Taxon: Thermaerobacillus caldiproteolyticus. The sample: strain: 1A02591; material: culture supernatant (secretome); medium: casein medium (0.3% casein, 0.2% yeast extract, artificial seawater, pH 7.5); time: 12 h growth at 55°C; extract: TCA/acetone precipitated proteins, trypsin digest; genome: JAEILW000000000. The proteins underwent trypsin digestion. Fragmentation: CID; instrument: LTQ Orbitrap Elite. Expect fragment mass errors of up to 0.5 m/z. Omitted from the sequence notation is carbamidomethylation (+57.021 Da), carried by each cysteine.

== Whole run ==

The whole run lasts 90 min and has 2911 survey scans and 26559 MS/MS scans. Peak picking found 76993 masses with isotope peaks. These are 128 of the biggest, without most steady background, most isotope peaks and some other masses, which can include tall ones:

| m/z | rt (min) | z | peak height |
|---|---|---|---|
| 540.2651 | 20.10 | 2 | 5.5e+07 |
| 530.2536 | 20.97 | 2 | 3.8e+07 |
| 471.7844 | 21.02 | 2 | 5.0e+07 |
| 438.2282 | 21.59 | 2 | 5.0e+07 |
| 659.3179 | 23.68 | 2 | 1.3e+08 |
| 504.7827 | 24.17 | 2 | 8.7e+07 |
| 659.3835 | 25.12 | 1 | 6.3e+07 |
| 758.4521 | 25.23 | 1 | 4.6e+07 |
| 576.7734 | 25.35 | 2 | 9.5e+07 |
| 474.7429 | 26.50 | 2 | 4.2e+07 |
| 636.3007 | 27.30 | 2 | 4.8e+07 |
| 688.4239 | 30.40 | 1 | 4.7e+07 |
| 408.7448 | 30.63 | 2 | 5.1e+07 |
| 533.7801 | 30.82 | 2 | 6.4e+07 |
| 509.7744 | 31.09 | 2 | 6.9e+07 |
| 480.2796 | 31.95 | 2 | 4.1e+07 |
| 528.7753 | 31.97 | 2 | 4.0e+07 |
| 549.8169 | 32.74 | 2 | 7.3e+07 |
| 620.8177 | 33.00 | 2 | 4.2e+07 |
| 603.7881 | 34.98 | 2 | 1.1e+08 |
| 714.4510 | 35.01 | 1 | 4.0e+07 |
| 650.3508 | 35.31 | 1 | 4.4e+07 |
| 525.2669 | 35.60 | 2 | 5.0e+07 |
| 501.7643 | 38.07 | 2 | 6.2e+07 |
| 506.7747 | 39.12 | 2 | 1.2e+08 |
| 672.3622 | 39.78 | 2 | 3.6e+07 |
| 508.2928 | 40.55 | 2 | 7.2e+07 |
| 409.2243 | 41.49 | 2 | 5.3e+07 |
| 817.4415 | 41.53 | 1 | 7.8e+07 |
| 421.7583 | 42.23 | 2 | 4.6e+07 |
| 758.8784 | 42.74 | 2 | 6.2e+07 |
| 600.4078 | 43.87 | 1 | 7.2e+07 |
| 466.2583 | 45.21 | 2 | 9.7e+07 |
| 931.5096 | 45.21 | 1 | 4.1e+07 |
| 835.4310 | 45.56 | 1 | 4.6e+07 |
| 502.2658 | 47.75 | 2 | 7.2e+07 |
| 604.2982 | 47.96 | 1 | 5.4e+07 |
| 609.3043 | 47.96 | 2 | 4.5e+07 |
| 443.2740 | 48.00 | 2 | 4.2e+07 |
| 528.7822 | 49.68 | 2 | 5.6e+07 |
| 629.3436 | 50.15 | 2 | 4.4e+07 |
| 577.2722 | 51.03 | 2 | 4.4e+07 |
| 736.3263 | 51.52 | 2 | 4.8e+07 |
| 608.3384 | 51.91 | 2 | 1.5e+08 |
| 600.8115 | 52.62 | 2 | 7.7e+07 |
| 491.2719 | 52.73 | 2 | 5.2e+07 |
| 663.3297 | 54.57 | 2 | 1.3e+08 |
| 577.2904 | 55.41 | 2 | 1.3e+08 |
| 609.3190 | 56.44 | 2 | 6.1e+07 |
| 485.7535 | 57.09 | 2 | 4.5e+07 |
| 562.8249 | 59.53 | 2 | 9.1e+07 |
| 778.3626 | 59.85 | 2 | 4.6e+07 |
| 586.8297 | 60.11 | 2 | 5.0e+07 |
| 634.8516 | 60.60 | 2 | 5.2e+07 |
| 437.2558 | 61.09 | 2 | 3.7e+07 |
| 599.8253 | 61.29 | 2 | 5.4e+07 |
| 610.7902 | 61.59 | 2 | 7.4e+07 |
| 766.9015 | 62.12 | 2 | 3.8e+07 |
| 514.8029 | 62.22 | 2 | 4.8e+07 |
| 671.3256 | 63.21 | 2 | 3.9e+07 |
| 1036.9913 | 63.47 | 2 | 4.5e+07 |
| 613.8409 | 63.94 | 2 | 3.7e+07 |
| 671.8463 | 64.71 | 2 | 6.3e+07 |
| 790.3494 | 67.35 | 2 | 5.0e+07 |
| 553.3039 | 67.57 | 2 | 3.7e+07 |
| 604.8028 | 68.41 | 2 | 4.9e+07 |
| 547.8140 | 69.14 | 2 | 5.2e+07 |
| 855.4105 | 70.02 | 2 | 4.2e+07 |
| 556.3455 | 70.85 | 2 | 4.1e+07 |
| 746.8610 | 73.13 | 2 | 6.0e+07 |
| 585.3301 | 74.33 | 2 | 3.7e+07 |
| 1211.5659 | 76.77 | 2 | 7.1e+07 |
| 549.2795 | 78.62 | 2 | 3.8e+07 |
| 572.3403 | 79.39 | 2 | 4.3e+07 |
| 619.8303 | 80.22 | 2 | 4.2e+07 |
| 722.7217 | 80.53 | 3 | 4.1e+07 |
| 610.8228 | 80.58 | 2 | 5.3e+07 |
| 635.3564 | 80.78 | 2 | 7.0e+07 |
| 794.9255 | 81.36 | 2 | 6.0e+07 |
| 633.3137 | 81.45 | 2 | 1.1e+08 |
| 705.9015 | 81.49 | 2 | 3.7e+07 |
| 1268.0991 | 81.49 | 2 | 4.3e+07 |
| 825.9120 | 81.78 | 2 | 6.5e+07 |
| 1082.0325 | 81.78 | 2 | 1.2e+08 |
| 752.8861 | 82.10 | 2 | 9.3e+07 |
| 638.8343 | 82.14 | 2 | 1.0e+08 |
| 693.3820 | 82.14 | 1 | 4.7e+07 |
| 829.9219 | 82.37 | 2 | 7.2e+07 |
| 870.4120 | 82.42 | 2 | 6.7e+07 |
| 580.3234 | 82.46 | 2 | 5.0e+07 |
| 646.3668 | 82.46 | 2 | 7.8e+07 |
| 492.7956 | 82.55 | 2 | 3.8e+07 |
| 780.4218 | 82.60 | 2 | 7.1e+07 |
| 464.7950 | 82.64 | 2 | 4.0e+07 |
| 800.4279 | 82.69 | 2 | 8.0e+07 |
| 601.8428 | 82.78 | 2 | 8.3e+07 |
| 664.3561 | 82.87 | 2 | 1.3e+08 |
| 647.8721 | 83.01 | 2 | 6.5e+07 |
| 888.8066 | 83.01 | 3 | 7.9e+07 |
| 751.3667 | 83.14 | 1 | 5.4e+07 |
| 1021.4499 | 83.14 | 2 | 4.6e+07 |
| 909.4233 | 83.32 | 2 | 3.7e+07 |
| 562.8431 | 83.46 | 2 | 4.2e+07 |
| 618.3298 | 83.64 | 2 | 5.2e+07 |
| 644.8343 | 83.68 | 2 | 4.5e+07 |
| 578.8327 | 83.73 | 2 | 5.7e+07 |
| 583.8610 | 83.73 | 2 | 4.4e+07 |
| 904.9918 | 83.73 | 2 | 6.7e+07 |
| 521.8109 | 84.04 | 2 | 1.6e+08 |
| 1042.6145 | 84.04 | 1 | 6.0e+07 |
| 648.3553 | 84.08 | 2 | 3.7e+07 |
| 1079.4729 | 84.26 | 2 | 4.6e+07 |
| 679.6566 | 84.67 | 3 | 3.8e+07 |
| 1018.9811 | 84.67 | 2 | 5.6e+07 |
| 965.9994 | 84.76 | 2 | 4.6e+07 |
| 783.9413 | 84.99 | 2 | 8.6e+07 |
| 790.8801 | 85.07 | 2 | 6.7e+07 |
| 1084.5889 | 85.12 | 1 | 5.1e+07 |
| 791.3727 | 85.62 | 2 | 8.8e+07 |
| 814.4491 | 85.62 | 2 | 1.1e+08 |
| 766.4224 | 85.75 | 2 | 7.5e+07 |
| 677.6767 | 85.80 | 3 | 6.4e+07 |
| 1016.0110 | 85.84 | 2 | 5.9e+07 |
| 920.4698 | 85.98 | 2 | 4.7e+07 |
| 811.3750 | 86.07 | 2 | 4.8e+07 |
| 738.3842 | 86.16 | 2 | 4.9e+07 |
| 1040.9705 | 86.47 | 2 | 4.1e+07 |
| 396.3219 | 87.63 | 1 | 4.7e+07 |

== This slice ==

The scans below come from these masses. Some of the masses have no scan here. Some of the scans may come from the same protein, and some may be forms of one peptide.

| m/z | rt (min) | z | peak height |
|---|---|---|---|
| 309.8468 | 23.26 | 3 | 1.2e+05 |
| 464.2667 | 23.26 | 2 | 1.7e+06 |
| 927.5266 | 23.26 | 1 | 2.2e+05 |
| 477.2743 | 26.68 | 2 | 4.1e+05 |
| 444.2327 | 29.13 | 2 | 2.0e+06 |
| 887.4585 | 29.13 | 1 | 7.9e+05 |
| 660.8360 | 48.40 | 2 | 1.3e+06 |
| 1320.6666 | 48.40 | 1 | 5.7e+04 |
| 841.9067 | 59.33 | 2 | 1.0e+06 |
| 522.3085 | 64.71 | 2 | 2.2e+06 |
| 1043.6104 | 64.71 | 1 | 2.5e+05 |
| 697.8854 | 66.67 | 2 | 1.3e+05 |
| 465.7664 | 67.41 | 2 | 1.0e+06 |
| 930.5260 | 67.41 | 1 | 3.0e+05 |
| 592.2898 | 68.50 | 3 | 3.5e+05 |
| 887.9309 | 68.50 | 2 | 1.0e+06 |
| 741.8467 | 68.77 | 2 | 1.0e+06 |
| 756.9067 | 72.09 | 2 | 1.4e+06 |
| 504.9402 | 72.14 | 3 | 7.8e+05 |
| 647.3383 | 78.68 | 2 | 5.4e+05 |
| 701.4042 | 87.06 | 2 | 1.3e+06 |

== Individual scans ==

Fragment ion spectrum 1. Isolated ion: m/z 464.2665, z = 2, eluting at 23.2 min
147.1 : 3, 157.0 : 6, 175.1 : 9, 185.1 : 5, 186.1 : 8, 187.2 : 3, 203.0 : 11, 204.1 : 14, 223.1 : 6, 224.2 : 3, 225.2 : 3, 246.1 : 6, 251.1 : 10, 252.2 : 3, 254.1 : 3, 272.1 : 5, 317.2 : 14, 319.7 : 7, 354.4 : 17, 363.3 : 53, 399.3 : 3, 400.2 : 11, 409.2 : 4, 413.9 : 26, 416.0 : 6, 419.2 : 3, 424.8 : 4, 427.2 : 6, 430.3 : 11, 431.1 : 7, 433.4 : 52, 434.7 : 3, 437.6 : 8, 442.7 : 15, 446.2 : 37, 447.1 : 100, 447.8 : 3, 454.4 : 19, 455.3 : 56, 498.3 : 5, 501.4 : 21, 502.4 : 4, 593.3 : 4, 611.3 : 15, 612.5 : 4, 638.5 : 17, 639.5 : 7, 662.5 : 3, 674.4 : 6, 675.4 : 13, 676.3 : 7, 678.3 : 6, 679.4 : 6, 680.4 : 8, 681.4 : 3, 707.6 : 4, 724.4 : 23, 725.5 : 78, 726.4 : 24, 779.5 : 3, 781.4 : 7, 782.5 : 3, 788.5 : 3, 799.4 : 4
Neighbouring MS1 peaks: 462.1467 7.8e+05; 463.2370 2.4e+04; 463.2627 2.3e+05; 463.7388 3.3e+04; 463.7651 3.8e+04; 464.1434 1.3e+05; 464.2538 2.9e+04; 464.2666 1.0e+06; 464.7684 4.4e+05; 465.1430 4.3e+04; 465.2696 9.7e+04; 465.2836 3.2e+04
What each peak is: 147.1: y1, 204.1: y2, 317.2: y3, 430.3: y4, 501.4: y5, 251.1: y5++, 638.5: y6, 319.7: y6++, 725.5: y7, 363.3: y7++, 413.9: y8++, 203.0: b2, 427.2: b4, 498.3: b5, 611.3: b6, 724.4: b7, 781.4: b8, 354.4: y7-H2O++, 185.1: b2-H2O, 272.1: b3-H2O, 409.2: b4-H2O, 593.3: b6-H2O, 175.1: a2, 399.3: a4, 455.3: parent-H2O++, 502.4: y5 13C, 612.5: b6 13C, 639.5: y6 13C, 726.4: y7 13C, 782.5: b8 13C
Call: TTSHALIGK
Posterior probability: 99%
Protein: Sporulation-control protein (HNR31_002196, A0A7W0BYX0, Thermaerobacillus caldiproteolyticus)

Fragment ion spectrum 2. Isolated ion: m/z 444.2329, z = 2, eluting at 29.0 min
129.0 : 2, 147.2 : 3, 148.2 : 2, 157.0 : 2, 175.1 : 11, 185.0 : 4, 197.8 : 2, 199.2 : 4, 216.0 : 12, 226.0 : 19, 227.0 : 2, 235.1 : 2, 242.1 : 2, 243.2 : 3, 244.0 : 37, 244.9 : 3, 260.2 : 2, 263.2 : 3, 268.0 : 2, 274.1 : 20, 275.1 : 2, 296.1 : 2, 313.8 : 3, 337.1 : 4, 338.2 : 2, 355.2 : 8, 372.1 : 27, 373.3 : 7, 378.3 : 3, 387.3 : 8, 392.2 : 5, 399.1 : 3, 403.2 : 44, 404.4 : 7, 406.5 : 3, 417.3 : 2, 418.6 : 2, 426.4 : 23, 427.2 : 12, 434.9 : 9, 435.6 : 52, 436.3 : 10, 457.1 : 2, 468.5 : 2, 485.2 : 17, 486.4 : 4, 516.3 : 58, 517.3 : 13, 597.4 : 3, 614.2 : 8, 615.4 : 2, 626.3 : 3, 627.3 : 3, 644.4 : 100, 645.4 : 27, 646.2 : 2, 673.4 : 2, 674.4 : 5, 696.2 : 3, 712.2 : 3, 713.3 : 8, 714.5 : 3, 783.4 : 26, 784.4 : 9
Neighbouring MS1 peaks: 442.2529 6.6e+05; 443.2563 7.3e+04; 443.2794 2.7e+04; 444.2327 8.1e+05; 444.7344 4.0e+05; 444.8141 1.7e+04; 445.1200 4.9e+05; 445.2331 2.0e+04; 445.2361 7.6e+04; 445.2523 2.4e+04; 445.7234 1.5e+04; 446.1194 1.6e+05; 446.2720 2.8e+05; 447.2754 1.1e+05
What each peak is: 175.1: y1, 274.1: y2, 403.2: y3, 516.3: y4, 644.4: y5, 387.3: y6++, 244.0: b2, 372.1: b3, 485.2: b4, 614.2: b5, 713.3: b6, 626.3: y5-H2O, 627.3: y5-NH3, 226.0: b2-H2O, 355.2: b3-NH3, 696.2: b6-NH3, 216.0: a2, 435.6: parent-H2O++, 373.3: b3 13C, 404.4: y3 13C, 486.4: b4 13C, 517.3: y4 13C, 645.4: y5 13C
Call: NEQIEVR
Posterior probability: 99%
Protein: NAD kinase (nadK, A0A7W0BZ75, Thermaerobacillus caldiproteolyticus)

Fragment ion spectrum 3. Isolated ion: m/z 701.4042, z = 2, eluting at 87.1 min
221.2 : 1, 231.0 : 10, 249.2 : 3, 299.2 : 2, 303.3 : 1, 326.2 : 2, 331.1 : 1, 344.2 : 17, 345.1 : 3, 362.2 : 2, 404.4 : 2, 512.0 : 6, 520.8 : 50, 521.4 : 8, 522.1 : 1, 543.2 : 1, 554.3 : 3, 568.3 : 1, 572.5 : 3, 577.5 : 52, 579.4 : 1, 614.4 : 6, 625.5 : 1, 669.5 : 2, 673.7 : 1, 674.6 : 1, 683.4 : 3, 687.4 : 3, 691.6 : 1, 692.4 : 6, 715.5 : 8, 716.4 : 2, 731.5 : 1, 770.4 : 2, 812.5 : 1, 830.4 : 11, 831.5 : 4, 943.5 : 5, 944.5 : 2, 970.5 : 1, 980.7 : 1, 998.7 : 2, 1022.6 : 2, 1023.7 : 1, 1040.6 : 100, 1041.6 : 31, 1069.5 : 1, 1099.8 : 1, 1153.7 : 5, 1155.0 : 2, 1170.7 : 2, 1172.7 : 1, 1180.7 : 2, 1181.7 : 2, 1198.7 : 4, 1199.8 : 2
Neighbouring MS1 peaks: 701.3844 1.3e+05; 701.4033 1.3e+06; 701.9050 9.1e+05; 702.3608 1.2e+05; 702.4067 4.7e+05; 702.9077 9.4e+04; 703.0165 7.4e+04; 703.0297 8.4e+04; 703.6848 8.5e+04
What each peak is: 614.4: y6, 715.5: y7, 830.4: y8, 943.5: y9, 1040.6: y10, 520.8: y10++, 1153.7: y11, 577.5: y11++, 249.2: b2, 572.5: b5, 687.4: b6, 998.7: b9, 1198.7: b11, 1022.6: y10-H2O, 512.0: y10-H2O++, 231.0: b2-H2O, 344.2: b3-H2O, 554.3: b5-H2O, 770.4: b7-H2O, 692.4: parent-H2O++, 716.4: y7 13C, 831.5: y8 13C, 944.5: y9 13C, 1023.7: y10-H2O 13C, 1041.6: y10 13C, 1199.8: b11 13C
Call: FTLPLDTPITVGK
Posterior probability: 99%
Protein: Sporulation-control protein (HNR31_002196, A0A7W0BYX0, Thermaerobacillus caldiproteolyticus)

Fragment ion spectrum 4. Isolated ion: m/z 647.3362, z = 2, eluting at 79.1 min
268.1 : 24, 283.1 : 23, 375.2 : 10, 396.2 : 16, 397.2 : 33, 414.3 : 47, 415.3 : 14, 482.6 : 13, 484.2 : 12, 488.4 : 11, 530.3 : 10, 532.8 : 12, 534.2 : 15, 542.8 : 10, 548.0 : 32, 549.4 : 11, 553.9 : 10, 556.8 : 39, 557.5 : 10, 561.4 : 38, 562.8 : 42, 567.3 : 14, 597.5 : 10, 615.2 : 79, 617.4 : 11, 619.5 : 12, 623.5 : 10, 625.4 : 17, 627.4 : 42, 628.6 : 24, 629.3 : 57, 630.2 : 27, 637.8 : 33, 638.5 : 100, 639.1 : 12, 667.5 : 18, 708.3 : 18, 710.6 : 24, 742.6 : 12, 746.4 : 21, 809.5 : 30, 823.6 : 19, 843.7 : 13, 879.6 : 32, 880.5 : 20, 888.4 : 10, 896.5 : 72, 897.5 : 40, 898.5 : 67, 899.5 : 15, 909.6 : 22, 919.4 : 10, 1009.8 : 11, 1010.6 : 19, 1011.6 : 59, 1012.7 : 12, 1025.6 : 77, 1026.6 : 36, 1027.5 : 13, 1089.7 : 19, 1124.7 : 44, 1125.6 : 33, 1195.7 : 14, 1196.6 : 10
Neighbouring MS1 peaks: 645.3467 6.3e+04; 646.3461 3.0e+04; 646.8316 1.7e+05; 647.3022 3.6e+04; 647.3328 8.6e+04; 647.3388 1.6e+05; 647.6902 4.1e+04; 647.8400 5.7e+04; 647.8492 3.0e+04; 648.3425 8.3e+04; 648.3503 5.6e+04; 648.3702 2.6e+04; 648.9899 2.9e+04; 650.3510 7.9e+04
What each peak is: 414.3: y4, 561.4: y5, 708.3: y6, 809.5: y7, 896.5: y8, 1025.6: y9, 1124.7: y10, 562.8: y10++, 1195.7: y11, 268.1: b3, 397.2: b4, 484.2: b5, 1089.7: b10, 567.3: b6-H2O, 637.8: parent-H2O++, 415.3: y4 13C, 897.5: y8 13C, 1026.6: y9 13C, 1125.6: y10 13C, 1196.6: y11 13C
Call: PAVESTM(ox)FPLGK at M+1
Posterior probability: 90%
Protein: Peroxiredoxin (HNR31_002113, A0A7V9Z7E9, Thermaerobacillus caldiproteolyticus)

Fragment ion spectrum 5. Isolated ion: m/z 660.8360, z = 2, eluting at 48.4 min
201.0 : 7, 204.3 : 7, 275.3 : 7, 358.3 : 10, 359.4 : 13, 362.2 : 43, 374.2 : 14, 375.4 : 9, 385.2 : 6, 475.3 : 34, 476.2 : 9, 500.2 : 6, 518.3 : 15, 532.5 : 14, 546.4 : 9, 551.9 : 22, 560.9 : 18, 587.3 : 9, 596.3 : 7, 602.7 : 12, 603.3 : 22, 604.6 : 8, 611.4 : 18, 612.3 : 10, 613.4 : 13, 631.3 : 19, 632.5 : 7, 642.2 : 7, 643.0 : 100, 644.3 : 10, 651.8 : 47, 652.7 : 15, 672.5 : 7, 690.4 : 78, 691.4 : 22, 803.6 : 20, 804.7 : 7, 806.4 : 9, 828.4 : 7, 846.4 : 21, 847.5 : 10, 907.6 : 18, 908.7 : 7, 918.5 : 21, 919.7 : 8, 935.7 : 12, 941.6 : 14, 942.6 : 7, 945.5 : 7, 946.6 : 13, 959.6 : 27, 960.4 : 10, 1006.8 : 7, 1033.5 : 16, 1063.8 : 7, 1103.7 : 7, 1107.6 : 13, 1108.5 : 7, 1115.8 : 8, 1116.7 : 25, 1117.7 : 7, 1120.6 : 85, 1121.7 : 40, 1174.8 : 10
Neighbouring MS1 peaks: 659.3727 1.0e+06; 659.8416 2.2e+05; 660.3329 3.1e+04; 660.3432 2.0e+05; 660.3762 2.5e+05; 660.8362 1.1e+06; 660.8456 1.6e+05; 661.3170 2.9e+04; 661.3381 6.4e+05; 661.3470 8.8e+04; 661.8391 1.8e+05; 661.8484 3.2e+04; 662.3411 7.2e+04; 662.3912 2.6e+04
What each peak is: 275.3: y2, 362.2: y3, 475.3: y4, 603.3: y5, 690.4: y6, 803.6: y7, 918.5: y8, 1033.5: y9, 1120.6: y10, 560.9: y10++, 611.4: y11++, 518.3: b5, 631.3: b6, 846.4: b8, 672.5: y6-H2O, 385.2: b4-H2O, 500.2: b5-H2O, 828.4: b8-H2O, 651.8: parent-H2O++, 476.2: y4 13C, 632.5: b6 13C, 691.4: y6 13C, 804.7: y7 13C, 847.5: b8 13C, 919.7: y8 13C, 1121.7: y10 13C
Call: VTSDDLSQLSQK
Posterior probability: 99%
Protein: Sporulation-control protein (HNR31_002196, A0A7W0BYX0, Thermaerobacillus caldiproteolyticus)

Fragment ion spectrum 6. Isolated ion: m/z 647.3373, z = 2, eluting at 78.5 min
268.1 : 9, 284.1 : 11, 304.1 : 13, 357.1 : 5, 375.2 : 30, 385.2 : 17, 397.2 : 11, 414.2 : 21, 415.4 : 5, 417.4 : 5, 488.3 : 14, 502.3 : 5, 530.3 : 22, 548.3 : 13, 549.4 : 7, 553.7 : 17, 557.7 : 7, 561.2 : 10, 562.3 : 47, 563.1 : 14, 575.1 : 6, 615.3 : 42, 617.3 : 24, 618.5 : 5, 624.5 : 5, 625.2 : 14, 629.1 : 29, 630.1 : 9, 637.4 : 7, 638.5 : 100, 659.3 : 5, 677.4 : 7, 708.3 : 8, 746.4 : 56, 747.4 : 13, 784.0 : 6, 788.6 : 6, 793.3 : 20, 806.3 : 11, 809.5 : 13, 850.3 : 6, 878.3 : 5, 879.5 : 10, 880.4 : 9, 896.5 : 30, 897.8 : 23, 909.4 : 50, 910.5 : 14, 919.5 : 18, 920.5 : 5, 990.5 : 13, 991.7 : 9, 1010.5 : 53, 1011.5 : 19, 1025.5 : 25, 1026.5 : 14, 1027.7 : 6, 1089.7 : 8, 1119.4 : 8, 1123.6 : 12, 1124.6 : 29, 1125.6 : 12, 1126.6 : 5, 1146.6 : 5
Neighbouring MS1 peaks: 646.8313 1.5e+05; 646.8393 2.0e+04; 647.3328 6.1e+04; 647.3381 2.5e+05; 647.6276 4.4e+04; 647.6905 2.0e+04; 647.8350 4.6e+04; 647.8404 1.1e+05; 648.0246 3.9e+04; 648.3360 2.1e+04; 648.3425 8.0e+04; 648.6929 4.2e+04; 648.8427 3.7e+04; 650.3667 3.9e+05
What each peak is: 304.1: y2, 375.2: y3, 488.3: y4, 617.3: y5, 746.4: y6, 909.4: y7, 1010.5: y8, 1123.6: y9, 562.3: y9++, 284.1: b3, 385.2: b4, 548.3: b5, 677.4: b6, 806.3: b7, 919.5: b8, 990.5: b9, 1119.4: b10, 357.1: y3-H2O, 530.3: b5-H2O, 659.3: b6-H2O, 638.5: parent-H2O++, 747.4: y6 13C, 910.5: y7 13C, 920.5: b8 13C, 991.7: b9 13C, 1011.5: y8 13C
Call: GILTYEEIAER
Posterior probability: 99%
Protein: RNA polymerase sigma factor SigA (sigA, A0A7V9Z3R6, Thermaerobacillus caldiproteolyticus)

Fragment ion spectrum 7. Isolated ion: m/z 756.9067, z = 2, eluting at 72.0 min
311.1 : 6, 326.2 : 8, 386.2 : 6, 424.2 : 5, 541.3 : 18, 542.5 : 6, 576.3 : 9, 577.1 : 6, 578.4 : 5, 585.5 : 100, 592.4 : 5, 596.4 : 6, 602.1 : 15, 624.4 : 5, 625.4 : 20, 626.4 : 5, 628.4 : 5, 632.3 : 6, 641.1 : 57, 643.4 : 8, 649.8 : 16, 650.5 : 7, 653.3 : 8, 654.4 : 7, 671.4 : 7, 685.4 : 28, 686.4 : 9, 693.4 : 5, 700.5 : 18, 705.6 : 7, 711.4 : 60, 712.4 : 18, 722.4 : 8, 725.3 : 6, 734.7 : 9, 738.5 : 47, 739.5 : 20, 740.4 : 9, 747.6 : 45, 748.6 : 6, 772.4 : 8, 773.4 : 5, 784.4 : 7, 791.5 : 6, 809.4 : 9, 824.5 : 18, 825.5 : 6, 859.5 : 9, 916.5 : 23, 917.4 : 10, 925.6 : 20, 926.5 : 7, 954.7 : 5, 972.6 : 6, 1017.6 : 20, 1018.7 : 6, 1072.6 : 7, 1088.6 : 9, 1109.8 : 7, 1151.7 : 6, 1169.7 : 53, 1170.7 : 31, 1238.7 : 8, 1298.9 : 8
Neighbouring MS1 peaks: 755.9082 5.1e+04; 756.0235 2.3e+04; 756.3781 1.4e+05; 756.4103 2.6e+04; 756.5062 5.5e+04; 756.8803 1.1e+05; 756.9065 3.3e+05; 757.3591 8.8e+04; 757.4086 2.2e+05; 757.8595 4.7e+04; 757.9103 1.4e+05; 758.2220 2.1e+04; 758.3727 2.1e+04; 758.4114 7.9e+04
What each peak is: 541.3: y4, 654.4: y5, 711.4: y6, 824.5: y7, 925.6: y8, 1072.6: y9, 1169.7: y10, 585.5: y10++, 649.8: y11++, 700.5: y12++, 859.5: b8, 972.6: b9, 1238.7: b11, 386.2: y3-H2O, 693.4: y6-H2O, 1151.7: y10-H2O, 576.3: y10-H2O++, 641.1: y11-H2O++, 326.2: b3-H2O, 424.2: b4-NH3, 671.4: b6-H2O, 784.4: b7-H2O, 954.7: b9-H2O, 747.6: parent-H2O++, 542.5: y4 13C, 712.4: y6 13C, 825.5: y7 13C, 926.5: y8 13C, 1170.7: y10 13C
Call: ITEPFTIGIHEQK
Posterior probability: 99%
Protein: Sporulation-control protein (HNR31_002196, A0A7W0BYX0, Thermaerobacillus caldiproteolyticus)

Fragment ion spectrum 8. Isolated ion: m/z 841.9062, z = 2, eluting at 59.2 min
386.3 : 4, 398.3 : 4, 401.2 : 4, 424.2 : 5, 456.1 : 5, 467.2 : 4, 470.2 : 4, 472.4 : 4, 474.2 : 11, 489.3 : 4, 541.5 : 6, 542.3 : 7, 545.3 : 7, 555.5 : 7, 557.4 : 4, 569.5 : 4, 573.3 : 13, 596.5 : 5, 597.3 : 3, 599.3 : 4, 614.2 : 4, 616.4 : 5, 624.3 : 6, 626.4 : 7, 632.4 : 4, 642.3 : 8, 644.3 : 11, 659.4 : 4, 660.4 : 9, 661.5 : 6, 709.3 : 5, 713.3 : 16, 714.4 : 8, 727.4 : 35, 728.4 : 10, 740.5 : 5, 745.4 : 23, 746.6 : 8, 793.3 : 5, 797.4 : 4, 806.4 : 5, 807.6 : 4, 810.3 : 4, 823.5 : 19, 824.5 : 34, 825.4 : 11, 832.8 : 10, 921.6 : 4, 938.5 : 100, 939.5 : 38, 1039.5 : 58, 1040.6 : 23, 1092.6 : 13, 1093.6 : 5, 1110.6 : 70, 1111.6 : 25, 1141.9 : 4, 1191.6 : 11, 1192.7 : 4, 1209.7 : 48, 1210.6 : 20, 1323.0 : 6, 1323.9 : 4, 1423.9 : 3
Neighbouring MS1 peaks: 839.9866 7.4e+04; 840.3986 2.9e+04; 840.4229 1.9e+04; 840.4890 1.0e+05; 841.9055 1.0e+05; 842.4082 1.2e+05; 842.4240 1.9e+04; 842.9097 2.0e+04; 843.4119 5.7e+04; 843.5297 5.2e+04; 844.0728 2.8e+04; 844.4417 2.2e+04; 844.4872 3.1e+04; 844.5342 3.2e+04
What each peak is: 424.2: y3, 740.5: y7, 938.5: y9, 1039.5: y10, 1110.6: y11, 1209.7: y12, 474.2: b5, 573.3: b6, 644.3: b7, 745.4: b8, 1092.6: y11-H2O, 1191.6: y12-H2O, 456.1: b5-H2O, 626.4: b7-H2O, 824.5: b9-H2O, 545.3: a6, 616.4: a7, 727.4: y14++ or b8-H2O, 832.8: parent-H2O++, 825.4: b9-H2O 13C, 939.5: y9 13C, 1040.6: y10 13C, 1111.6: y11 13C, 1210.6: y12 13C
Call: GDGMIVATPTGSTAYNK
Posterior probability: 99%
Protein: NAD kinase (nadK, A0A7W0BZ75, Thermaerobacillus caldiproteolyticus)

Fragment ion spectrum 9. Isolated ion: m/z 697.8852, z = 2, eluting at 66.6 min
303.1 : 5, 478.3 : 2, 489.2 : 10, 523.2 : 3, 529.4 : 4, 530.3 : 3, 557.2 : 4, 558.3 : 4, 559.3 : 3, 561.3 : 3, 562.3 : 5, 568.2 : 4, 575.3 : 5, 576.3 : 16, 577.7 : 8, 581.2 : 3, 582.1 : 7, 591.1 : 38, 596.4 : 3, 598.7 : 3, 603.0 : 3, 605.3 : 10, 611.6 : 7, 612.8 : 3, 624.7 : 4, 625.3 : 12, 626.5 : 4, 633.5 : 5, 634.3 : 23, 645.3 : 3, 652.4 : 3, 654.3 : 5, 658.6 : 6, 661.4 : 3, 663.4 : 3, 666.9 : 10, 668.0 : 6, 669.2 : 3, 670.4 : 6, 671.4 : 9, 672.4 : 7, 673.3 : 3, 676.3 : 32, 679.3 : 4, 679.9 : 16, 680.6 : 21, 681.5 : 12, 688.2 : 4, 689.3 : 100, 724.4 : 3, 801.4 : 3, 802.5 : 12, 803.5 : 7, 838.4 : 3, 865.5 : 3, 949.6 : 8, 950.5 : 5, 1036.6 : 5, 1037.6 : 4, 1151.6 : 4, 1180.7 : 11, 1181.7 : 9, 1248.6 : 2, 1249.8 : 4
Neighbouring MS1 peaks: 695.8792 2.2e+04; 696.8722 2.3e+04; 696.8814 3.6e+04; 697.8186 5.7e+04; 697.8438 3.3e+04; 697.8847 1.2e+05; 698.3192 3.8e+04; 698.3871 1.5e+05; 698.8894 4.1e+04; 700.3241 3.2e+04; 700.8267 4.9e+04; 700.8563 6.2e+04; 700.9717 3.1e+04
What each peak is: 303.1: y2, 489.2: y4, 576.3: y5, 802.5: y7, 949.6: y8, 1036.6: y9, 562.3: y10++, 1180.7: y11, 591.1: y11++, 1248.6: b12, 671.4: y6-H2O, 575.3: b6-H2O, 801.4: b8-H2O, 803.5: y7 13C, 950.5: y8 13C, 1037.6: y9 13C, 1181.7: y11 13C
Call: TLGSSFILSGERK
Posterior probability: 99%
Protein: NAD kinase (nadK, A0A7W0BZ75, Thermaerobacillus caldiproteolyticus)

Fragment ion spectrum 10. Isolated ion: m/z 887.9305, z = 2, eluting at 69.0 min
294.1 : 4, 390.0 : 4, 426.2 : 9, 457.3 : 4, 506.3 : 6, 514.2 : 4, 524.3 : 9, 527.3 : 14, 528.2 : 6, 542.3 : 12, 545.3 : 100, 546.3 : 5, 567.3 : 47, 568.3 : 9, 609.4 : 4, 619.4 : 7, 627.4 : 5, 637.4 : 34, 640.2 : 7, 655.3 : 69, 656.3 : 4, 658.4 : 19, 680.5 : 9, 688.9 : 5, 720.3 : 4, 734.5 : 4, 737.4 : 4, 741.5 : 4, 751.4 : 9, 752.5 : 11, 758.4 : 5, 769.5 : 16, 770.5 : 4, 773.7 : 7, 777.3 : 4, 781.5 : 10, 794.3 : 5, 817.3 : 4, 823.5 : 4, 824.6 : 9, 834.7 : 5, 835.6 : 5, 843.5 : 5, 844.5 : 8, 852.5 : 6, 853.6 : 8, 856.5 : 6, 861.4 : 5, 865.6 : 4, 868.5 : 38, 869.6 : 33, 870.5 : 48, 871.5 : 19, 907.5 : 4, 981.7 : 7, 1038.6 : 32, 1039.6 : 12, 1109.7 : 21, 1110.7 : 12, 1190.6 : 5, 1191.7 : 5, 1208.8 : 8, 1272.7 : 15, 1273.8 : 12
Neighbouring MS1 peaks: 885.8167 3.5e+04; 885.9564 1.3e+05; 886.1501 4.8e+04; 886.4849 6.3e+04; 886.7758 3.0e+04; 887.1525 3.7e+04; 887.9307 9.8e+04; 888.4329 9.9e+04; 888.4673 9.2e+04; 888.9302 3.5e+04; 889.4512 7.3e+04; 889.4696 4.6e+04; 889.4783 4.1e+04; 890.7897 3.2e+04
What each peak is: 567.3: y5, 680.5: y6, 781.5: y7, 868.5: y8, 981.7: y9, 1038.6: y10, 1109.7: y11, 1272.7: y12, 390.0: b3, 737.4: b6, 794.3: b7, 907.5: b8, 720.3: b6-NH3, 777.3: b7-NH3, 1190.6: b11-H2O, 1191.7: b11-NH3, 568.3: y5 13C, 1039.6: y10 13C, 1110.7: y11 13C, 1273.8: y12 13C
Call: NDCLYAGISTLPSHAR
Posterior probability: 99%
Protein: NAD kinase (nadK, A0A7W0BZ75, Thermaerobacillus caldiproteolyticus)

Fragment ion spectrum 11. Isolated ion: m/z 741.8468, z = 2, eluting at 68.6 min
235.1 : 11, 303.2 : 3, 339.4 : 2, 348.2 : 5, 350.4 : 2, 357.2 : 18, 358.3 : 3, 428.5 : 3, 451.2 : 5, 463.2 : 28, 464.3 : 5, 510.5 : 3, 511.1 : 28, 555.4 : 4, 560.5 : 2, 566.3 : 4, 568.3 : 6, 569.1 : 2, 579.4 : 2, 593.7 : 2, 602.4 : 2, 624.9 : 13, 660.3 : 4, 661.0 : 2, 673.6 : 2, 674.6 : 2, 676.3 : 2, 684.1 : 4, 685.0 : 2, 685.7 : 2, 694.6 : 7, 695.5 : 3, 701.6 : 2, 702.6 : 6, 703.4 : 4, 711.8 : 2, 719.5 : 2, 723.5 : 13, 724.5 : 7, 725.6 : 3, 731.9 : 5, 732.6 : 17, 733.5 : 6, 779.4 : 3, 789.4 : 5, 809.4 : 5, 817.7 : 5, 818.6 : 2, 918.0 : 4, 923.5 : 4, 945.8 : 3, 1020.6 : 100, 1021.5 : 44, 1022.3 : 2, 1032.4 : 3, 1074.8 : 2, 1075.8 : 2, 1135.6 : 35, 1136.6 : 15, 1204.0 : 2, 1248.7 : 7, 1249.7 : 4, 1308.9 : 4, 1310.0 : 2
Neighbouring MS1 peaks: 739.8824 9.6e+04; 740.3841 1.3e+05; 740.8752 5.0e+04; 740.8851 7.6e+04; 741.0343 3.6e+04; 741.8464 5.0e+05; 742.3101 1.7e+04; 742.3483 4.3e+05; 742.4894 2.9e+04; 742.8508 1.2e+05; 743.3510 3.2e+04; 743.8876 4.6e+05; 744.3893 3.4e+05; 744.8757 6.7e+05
What each peak is: 451.2: y3, 566.3: y4, 809.4: y6, 923.5: y7, 1020.6: y8, 511.1: y8++, 1135.6: y9, 568.3: y9++, 1248.7: y10, 624.9: y10++, 660.3: y11++, 235.1: b2, 348.2: b3, 463.2: b4, 789.4: b7, 1032.4: b9, 732.6: parent-H2O++, 464.3: b4 13C, 1021.5: y8 13C, 1136.6: y9 13C, 1249.7: y10 13C
Call: YALDPNDQDYIR
Posterior probability: 99%
Protein: Sporulation-control protein (HNR31_002196, A0A7W0BYX0, Thermaerobacillus caldiproteolyticus)

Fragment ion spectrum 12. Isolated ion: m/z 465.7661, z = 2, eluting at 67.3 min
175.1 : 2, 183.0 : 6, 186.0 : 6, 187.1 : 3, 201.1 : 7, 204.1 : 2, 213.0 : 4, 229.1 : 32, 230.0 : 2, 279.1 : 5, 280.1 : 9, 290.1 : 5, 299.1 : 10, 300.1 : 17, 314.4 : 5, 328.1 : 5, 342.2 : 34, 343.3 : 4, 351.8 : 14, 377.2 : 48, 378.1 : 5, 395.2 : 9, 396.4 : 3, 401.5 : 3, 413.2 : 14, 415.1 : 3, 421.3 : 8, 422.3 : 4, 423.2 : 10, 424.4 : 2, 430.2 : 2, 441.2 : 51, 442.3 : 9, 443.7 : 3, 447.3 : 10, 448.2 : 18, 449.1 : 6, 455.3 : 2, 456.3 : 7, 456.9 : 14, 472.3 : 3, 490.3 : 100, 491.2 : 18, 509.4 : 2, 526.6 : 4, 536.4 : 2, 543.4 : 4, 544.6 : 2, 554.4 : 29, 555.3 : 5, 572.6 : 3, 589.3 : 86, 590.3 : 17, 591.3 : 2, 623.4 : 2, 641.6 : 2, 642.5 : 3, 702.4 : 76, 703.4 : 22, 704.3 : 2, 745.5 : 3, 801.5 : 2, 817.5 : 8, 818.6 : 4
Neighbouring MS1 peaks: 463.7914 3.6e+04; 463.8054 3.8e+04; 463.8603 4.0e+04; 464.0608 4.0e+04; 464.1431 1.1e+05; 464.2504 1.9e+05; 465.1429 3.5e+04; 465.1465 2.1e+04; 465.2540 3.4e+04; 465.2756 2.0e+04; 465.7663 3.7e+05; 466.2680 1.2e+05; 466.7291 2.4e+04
What each peak is: 175.1: y1, 290.1: y2, 377.2: y3, 490.3: y4, 589.3: y5, 702.4: y6, 351.8: y6++, 817.5: y7, 229.1: b2, 342.2: b3, 441.2: b4, 554.4: b5, 472.3: y4-H2O, 423.2: b4-H2O, 536.4: b5-H2O, 623.4: b6-H2O, 201.1: a2, 456.9: parent-H2O++, 378.1: y3 13C, 424.4: b4-H2O 13C, 442.3: b4 13C, 491.2: y4 13C, 555.3: b5 13C, 590.3: y5 13C, 703.4: y6 13C, 818.6: y7 13C
Call: IDIVLSDR
Posterior probability: 99%
Protein: NAD kinase (nadK, A0A7W0BZ75, Thermaerobacillus caldiproteolyticus)

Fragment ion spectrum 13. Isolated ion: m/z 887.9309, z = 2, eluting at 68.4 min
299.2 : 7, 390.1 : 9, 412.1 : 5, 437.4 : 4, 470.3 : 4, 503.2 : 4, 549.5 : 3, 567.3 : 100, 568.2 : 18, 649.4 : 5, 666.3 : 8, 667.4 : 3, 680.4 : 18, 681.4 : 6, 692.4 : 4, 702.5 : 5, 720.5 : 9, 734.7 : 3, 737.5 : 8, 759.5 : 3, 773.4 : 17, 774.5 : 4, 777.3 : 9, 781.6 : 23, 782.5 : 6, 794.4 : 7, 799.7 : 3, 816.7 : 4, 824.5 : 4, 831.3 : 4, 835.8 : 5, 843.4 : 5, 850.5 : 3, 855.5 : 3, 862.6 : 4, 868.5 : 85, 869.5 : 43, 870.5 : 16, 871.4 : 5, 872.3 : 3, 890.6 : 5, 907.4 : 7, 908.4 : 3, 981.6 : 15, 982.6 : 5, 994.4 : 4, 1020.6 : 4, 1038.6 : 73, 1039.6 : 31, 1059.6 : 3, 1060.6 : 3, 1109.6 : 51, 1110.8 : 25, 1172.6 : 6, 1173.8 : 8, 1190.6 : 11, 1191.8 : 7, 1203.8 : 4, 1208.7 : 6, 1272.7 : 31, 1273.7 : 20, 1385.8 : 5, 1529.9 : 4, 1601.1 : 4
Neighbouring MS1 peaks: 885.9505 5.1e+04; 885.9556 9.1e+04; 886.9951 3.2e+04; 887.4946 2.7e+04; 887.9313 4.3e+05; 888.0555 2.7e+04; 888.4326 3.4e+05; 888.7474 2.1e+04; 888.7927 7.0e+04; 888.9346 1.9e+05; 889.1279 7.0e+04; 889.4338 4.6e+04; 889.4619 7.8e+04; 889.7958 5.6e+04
Same precursor as scan 10. Shared peaks include scan 10's y5, y6, y7, y8, y9, y10, y11 and y12.
What each peak is: 470.3: y4, 567.3: y5, 680.4: y6, 781.6: y7, 868.5: y8, 981.6: y9, 1038.6: y10, 1109.6: y11, 1272.7: y12, 1385.8: y13, 773.4: y14++, 390.1: b3, 503.2: b4, 666.3: b5, 794.4: b7, 907.4: b8, 994.4: b9, 850.5: y8-H2O, 1020.6: y10-H2O, 649.4: b5-NH3, 777.3: b7-NH3, 1190.6: b11-H2O, 568.2: y5 13C, 667.4: b5 13C, 681.4: y6 13C, 782.5: y7 13C, 869.5: y8 13C, 908.4: b8 13C, 982.6: y9 13C, 1039.6: y10 13C, 1110.8: y11 13C, 1191.8: b11-H2O 13C, 1273.7: y12 13C
Call: NDCLYAGISTLPSHAR
Posterior probability: 99%
Protein: NAD kinase (nadK, A0A7W0BZ75, Thermaerobacillus caldiproteolyticus)

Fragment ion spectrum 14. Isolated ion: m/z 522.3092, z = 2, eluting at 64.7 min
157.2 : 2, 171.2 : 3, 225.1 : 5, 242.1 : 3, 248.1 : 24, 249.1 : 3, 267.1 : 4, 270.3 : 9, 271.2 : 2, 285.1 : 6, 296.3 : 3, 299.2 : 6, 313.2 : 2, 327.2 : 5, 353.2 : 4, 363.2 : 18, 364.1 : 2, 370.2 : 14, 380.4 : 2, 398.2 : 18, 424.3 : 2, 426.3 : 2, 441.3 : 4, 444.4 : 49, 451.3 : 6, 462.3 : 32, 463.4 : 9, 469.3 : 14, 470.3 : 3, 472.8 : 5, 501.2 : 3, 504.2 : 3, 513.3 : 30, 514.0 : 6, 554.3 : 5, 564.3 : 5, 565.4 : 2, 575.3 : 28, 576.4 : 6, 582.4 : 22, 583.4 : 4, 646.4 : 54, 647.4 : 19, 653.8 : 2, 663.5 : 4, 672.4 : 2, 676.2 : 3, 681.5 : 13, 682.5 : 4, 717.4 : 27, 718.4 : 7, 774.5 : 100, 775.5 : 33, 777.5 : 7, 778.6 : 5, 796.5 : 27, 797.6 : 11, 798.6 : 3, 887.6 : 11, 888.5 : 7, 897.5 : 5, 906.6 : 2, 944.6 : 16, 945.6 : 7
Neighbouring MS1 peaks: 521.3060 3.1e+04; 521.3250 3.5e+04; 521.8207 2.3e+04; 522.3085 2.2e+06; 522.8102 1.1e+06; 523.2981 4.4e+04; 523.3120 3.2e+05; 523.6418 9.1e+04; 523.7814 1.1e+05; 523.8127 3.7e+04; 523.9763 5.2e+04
What each peak is: 248.1: y2, 363.2: y3, 462.3: y4, 575.3: y5, 646.4: y6, 717.4: y7, 774.5: y8, 887.6: y9, 444.4: y9++, 944.6: y10, 472.8: y10++, 157.2: b2, 270.3: b3, 327.2: b4, 398.2: b5, 469.3: b6, 582.4: b7, 681.5: b8, 796.5: b9, 897.5: b10, 451.3: b6-H2O, 564.3: b7-H2O, 663.5: b8-H2O, 242.1: a3, 299.2: a4, 370.2: a5, 441.3: a6, 513.3: parent-H2O++, 364.1: y3 13C, 463.4: y4 13C, 470.3: b6 13C, 565.4: b7-H2O 13C, 576.4: y5 13C, 583.4: b7 13C, 647.4: y6 13C, 682.5: b8 13C, 718.4: y7 13C, 775.5: y8 13C, 797.6: b9 13C, 888.5: y9 13C, 945.6: y10 13C
Call: VGIGAAIVDTK
Posterior probability: 99%
Protein: Sporulation-control protein (HNR31_002196, A0A7W0BYX0, Thermaerobacillus caldiproteolyticus)

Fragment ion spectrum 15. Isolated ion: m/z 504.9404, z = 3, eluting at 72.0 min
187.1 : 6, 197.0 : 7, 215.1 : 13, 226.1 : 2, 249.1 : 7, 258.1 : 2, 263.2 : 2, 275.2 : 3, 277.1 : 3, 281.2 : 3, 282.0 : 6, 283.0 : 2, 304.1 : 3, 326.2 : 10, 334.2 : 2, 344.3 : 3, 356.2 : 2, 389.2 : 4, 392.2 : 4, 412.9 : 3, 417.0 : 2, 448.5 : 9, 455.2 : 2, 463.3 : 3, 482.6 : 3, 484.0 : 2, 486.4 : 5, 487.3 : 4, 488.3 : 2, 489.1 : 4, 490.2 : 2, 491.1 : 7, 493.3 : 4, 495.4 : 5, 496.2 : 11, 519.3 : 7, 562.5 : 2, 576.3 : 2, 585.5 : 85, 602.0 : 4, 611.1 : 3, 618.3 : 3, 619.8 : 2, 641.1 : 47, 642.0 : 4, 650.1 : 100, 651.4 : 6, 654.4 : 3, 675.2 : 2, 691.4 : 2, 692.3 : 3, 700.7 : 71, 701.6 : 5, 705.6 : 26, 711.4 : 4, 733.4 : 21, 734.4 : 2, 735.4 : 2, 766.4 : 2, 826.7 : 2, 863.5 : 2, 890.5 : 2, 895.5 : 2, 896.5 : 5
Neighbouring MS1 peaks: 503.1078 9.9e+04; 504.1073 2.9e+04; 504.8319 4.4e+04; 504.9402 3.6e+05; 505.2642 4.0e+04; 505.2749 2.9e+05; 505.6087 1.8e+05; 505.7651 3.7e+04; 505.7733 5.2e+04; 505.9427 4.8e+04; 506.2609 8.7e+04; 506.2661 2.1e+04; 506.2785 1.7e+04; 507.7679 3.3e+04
The same neutral mass as scan 7, at another charge and at about the same time. The peaks in common include that scan's y5, y6, y10++, y11++ and y12++.
What each peak is: 275.2: y2, 654.4: y5, 711.4: y6, 356.2: y6++, 412.9: y7++, 463.3: y8++, 585.5: y10++, 650.1: y11++, 700.7: y12++, 215.1: b2, 344.3: b3, 641.1: y11-H2O++, 326.2: b3-H2O, 187.1: a2
Call: ITEPFTIGIHEQK
Posterior probability: 99%
Protein: Sporulation-control protein (HNR31_002196, A0A7W0BYX0, Thermaerobacillus caldiproteolyticus)

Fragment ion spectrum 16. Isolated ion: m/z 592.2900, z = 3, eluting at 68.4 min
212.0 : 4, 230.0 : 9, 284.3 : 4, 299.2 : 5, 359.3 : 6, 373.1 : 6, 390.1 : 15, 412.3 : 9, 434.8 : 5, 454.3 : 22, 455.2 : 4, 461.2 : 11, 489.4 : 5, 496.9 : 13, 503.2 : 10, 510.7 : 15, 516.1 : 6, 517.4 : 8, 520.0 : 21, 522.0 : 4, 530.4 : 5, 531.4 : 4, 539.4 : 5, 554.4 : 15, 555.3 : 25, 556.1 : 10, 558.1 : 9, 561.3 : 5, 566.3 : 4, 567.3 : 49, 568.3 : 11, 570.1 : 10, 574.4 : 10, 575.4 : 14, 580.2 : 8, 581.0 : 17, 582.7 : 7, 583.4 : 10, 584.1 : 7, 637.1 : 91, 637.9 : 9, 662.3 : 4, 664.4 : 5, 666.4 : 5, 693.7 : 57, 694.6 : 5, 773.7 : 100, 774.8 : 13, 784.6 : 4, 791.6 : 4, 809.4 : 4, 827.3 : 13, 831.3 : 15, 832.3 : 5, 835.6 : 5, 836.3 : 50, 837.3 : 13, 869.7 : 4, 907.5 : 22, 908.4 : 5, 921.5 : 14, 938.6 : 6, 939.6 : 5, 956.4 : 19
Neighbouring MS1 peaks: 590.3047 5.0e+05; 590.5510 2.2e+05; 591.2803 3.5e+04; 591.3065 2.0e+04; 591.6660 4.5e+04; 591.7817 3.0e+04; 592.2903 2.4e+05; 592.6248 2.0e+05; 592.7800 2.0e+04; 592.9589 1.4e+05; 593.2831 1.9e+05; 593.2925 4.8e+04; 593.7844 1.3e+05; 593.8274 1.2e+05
Same neutral mass as scan 13, at another charge and at about the same time. The peaks in common include scan 13's b3, b4, b5, b8, y5 and y14++.
What each peak is: 567.3: y5, 434.8: y8++, 520.0: y10++, 555.3: y11++, 637.1: y12++, 693.7: y13++, 773.7: y14++, 831.3: y15++, 554.4: y15+++, 230.0: b2, 390.1: b3, 503.2: b4, 666.4: b5, 907.5: b8, 454.3: b8++, 212.0: b2-H2O, 373.1: b3-NH3, 568.3: y5 13C, 908.4: b8 13C
Call: NDCLYAGISTLPSHAR
Posterior probability: 99%
Protein: NAD kinase (nadK, A0A7W0BZ75, Thermaerobacillus caldiproteolyticus)

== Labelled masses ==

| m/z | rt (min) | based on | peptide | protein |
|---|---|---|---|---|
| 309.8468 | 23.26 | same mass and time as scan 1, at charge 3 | TTSHALIGK | Sporulation-control protein (A0A7W0BYX0) |
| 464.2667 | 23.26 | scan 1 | TTSHALIGK | Sporulation-control protein (A0A7W0BYX0) |
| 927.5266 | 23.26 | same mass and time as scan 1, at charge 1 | TTSHALIGK | Sporulation-control protein (A0A7W0BYX0) |
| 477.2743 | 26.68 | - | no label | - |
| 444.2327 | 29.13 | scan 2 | NEQIEVR | nadK |
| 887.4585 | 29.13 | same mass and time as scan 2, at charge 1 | NEQIEVR | nadK |
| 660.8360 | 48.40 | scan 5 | VTSDDLSQLSQK | Sporulation-control protein (A0A7W0BYX0) |
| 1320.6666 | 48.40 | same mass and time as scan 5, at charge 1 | VTSDDLSQLSQK | Sporulation-control protein (A0A7W0BYX0) |
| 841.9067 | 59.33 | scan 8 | GDGMIVATPTGSTAYNK | nadK |
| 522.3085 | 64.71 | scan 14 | VGIGAAIVDTK | Sporulation-control protein (A0A7W0BYX0) |
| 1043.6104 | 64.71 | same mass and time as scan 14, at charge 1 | VGIGAAIVDTK | Sporulation-control protein (A0A7W0BYX0) |
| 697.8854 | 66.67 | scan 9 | TLGSSFILSGERK | nadK |
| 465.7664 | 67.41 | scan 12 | IDIVLSDR | nadK |
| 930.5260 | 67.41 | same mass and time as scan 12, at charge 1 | IDIVLSDR | nadK |
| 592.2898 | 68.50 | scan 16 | NDCLYAGISTLPSHAR | nadK |
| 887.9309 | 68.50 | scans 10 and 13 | NDCLYAGISTLPSHAR | nadK |
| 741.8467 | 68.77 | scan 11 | YALDPNDQDYIR | Sporulation-control protein (A0A7W0BYX0) |
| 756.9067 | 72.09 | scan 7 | ITEPFTIGIHEQK | Sporulation-control protein (A0A7W0BYX0) |
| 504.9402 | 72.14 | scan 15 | ITEPFTIGIHEQK | Sporulation-control protein (A0A7W0BYX0) |
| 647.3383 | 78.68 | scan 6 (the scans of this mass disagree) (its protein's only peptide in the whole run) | GILTYEEIAER | sigA (rests on one peptide) |
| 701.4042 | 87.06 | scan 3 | FTLPLDTPITVGK | Sporulation-control protein (A0A7W0BYX0) |

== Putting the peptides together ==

- Scans 1, 3, 5, 7, 11, 14 and 15: 6 peptides of Sporulation-control protein (HNR31_002196, A0A7W0BYX0, Thermaerobacillus caldiproteolyticus). These scans cover residues 11-21, 68-76, 79-91, 97-109, 122-133 and 234-245 of its 254 residues.
- Scans 2, 8, 9, 10, 12, 13 and 16: 5 peptides of NAD kinase (nadK, A0A7W0BZ75, Thermaerobacillus caldiproteolyticus). These scans cover residues 66-81, 101-107, 154-170, 199-211 and 241-248 of its 269 residues.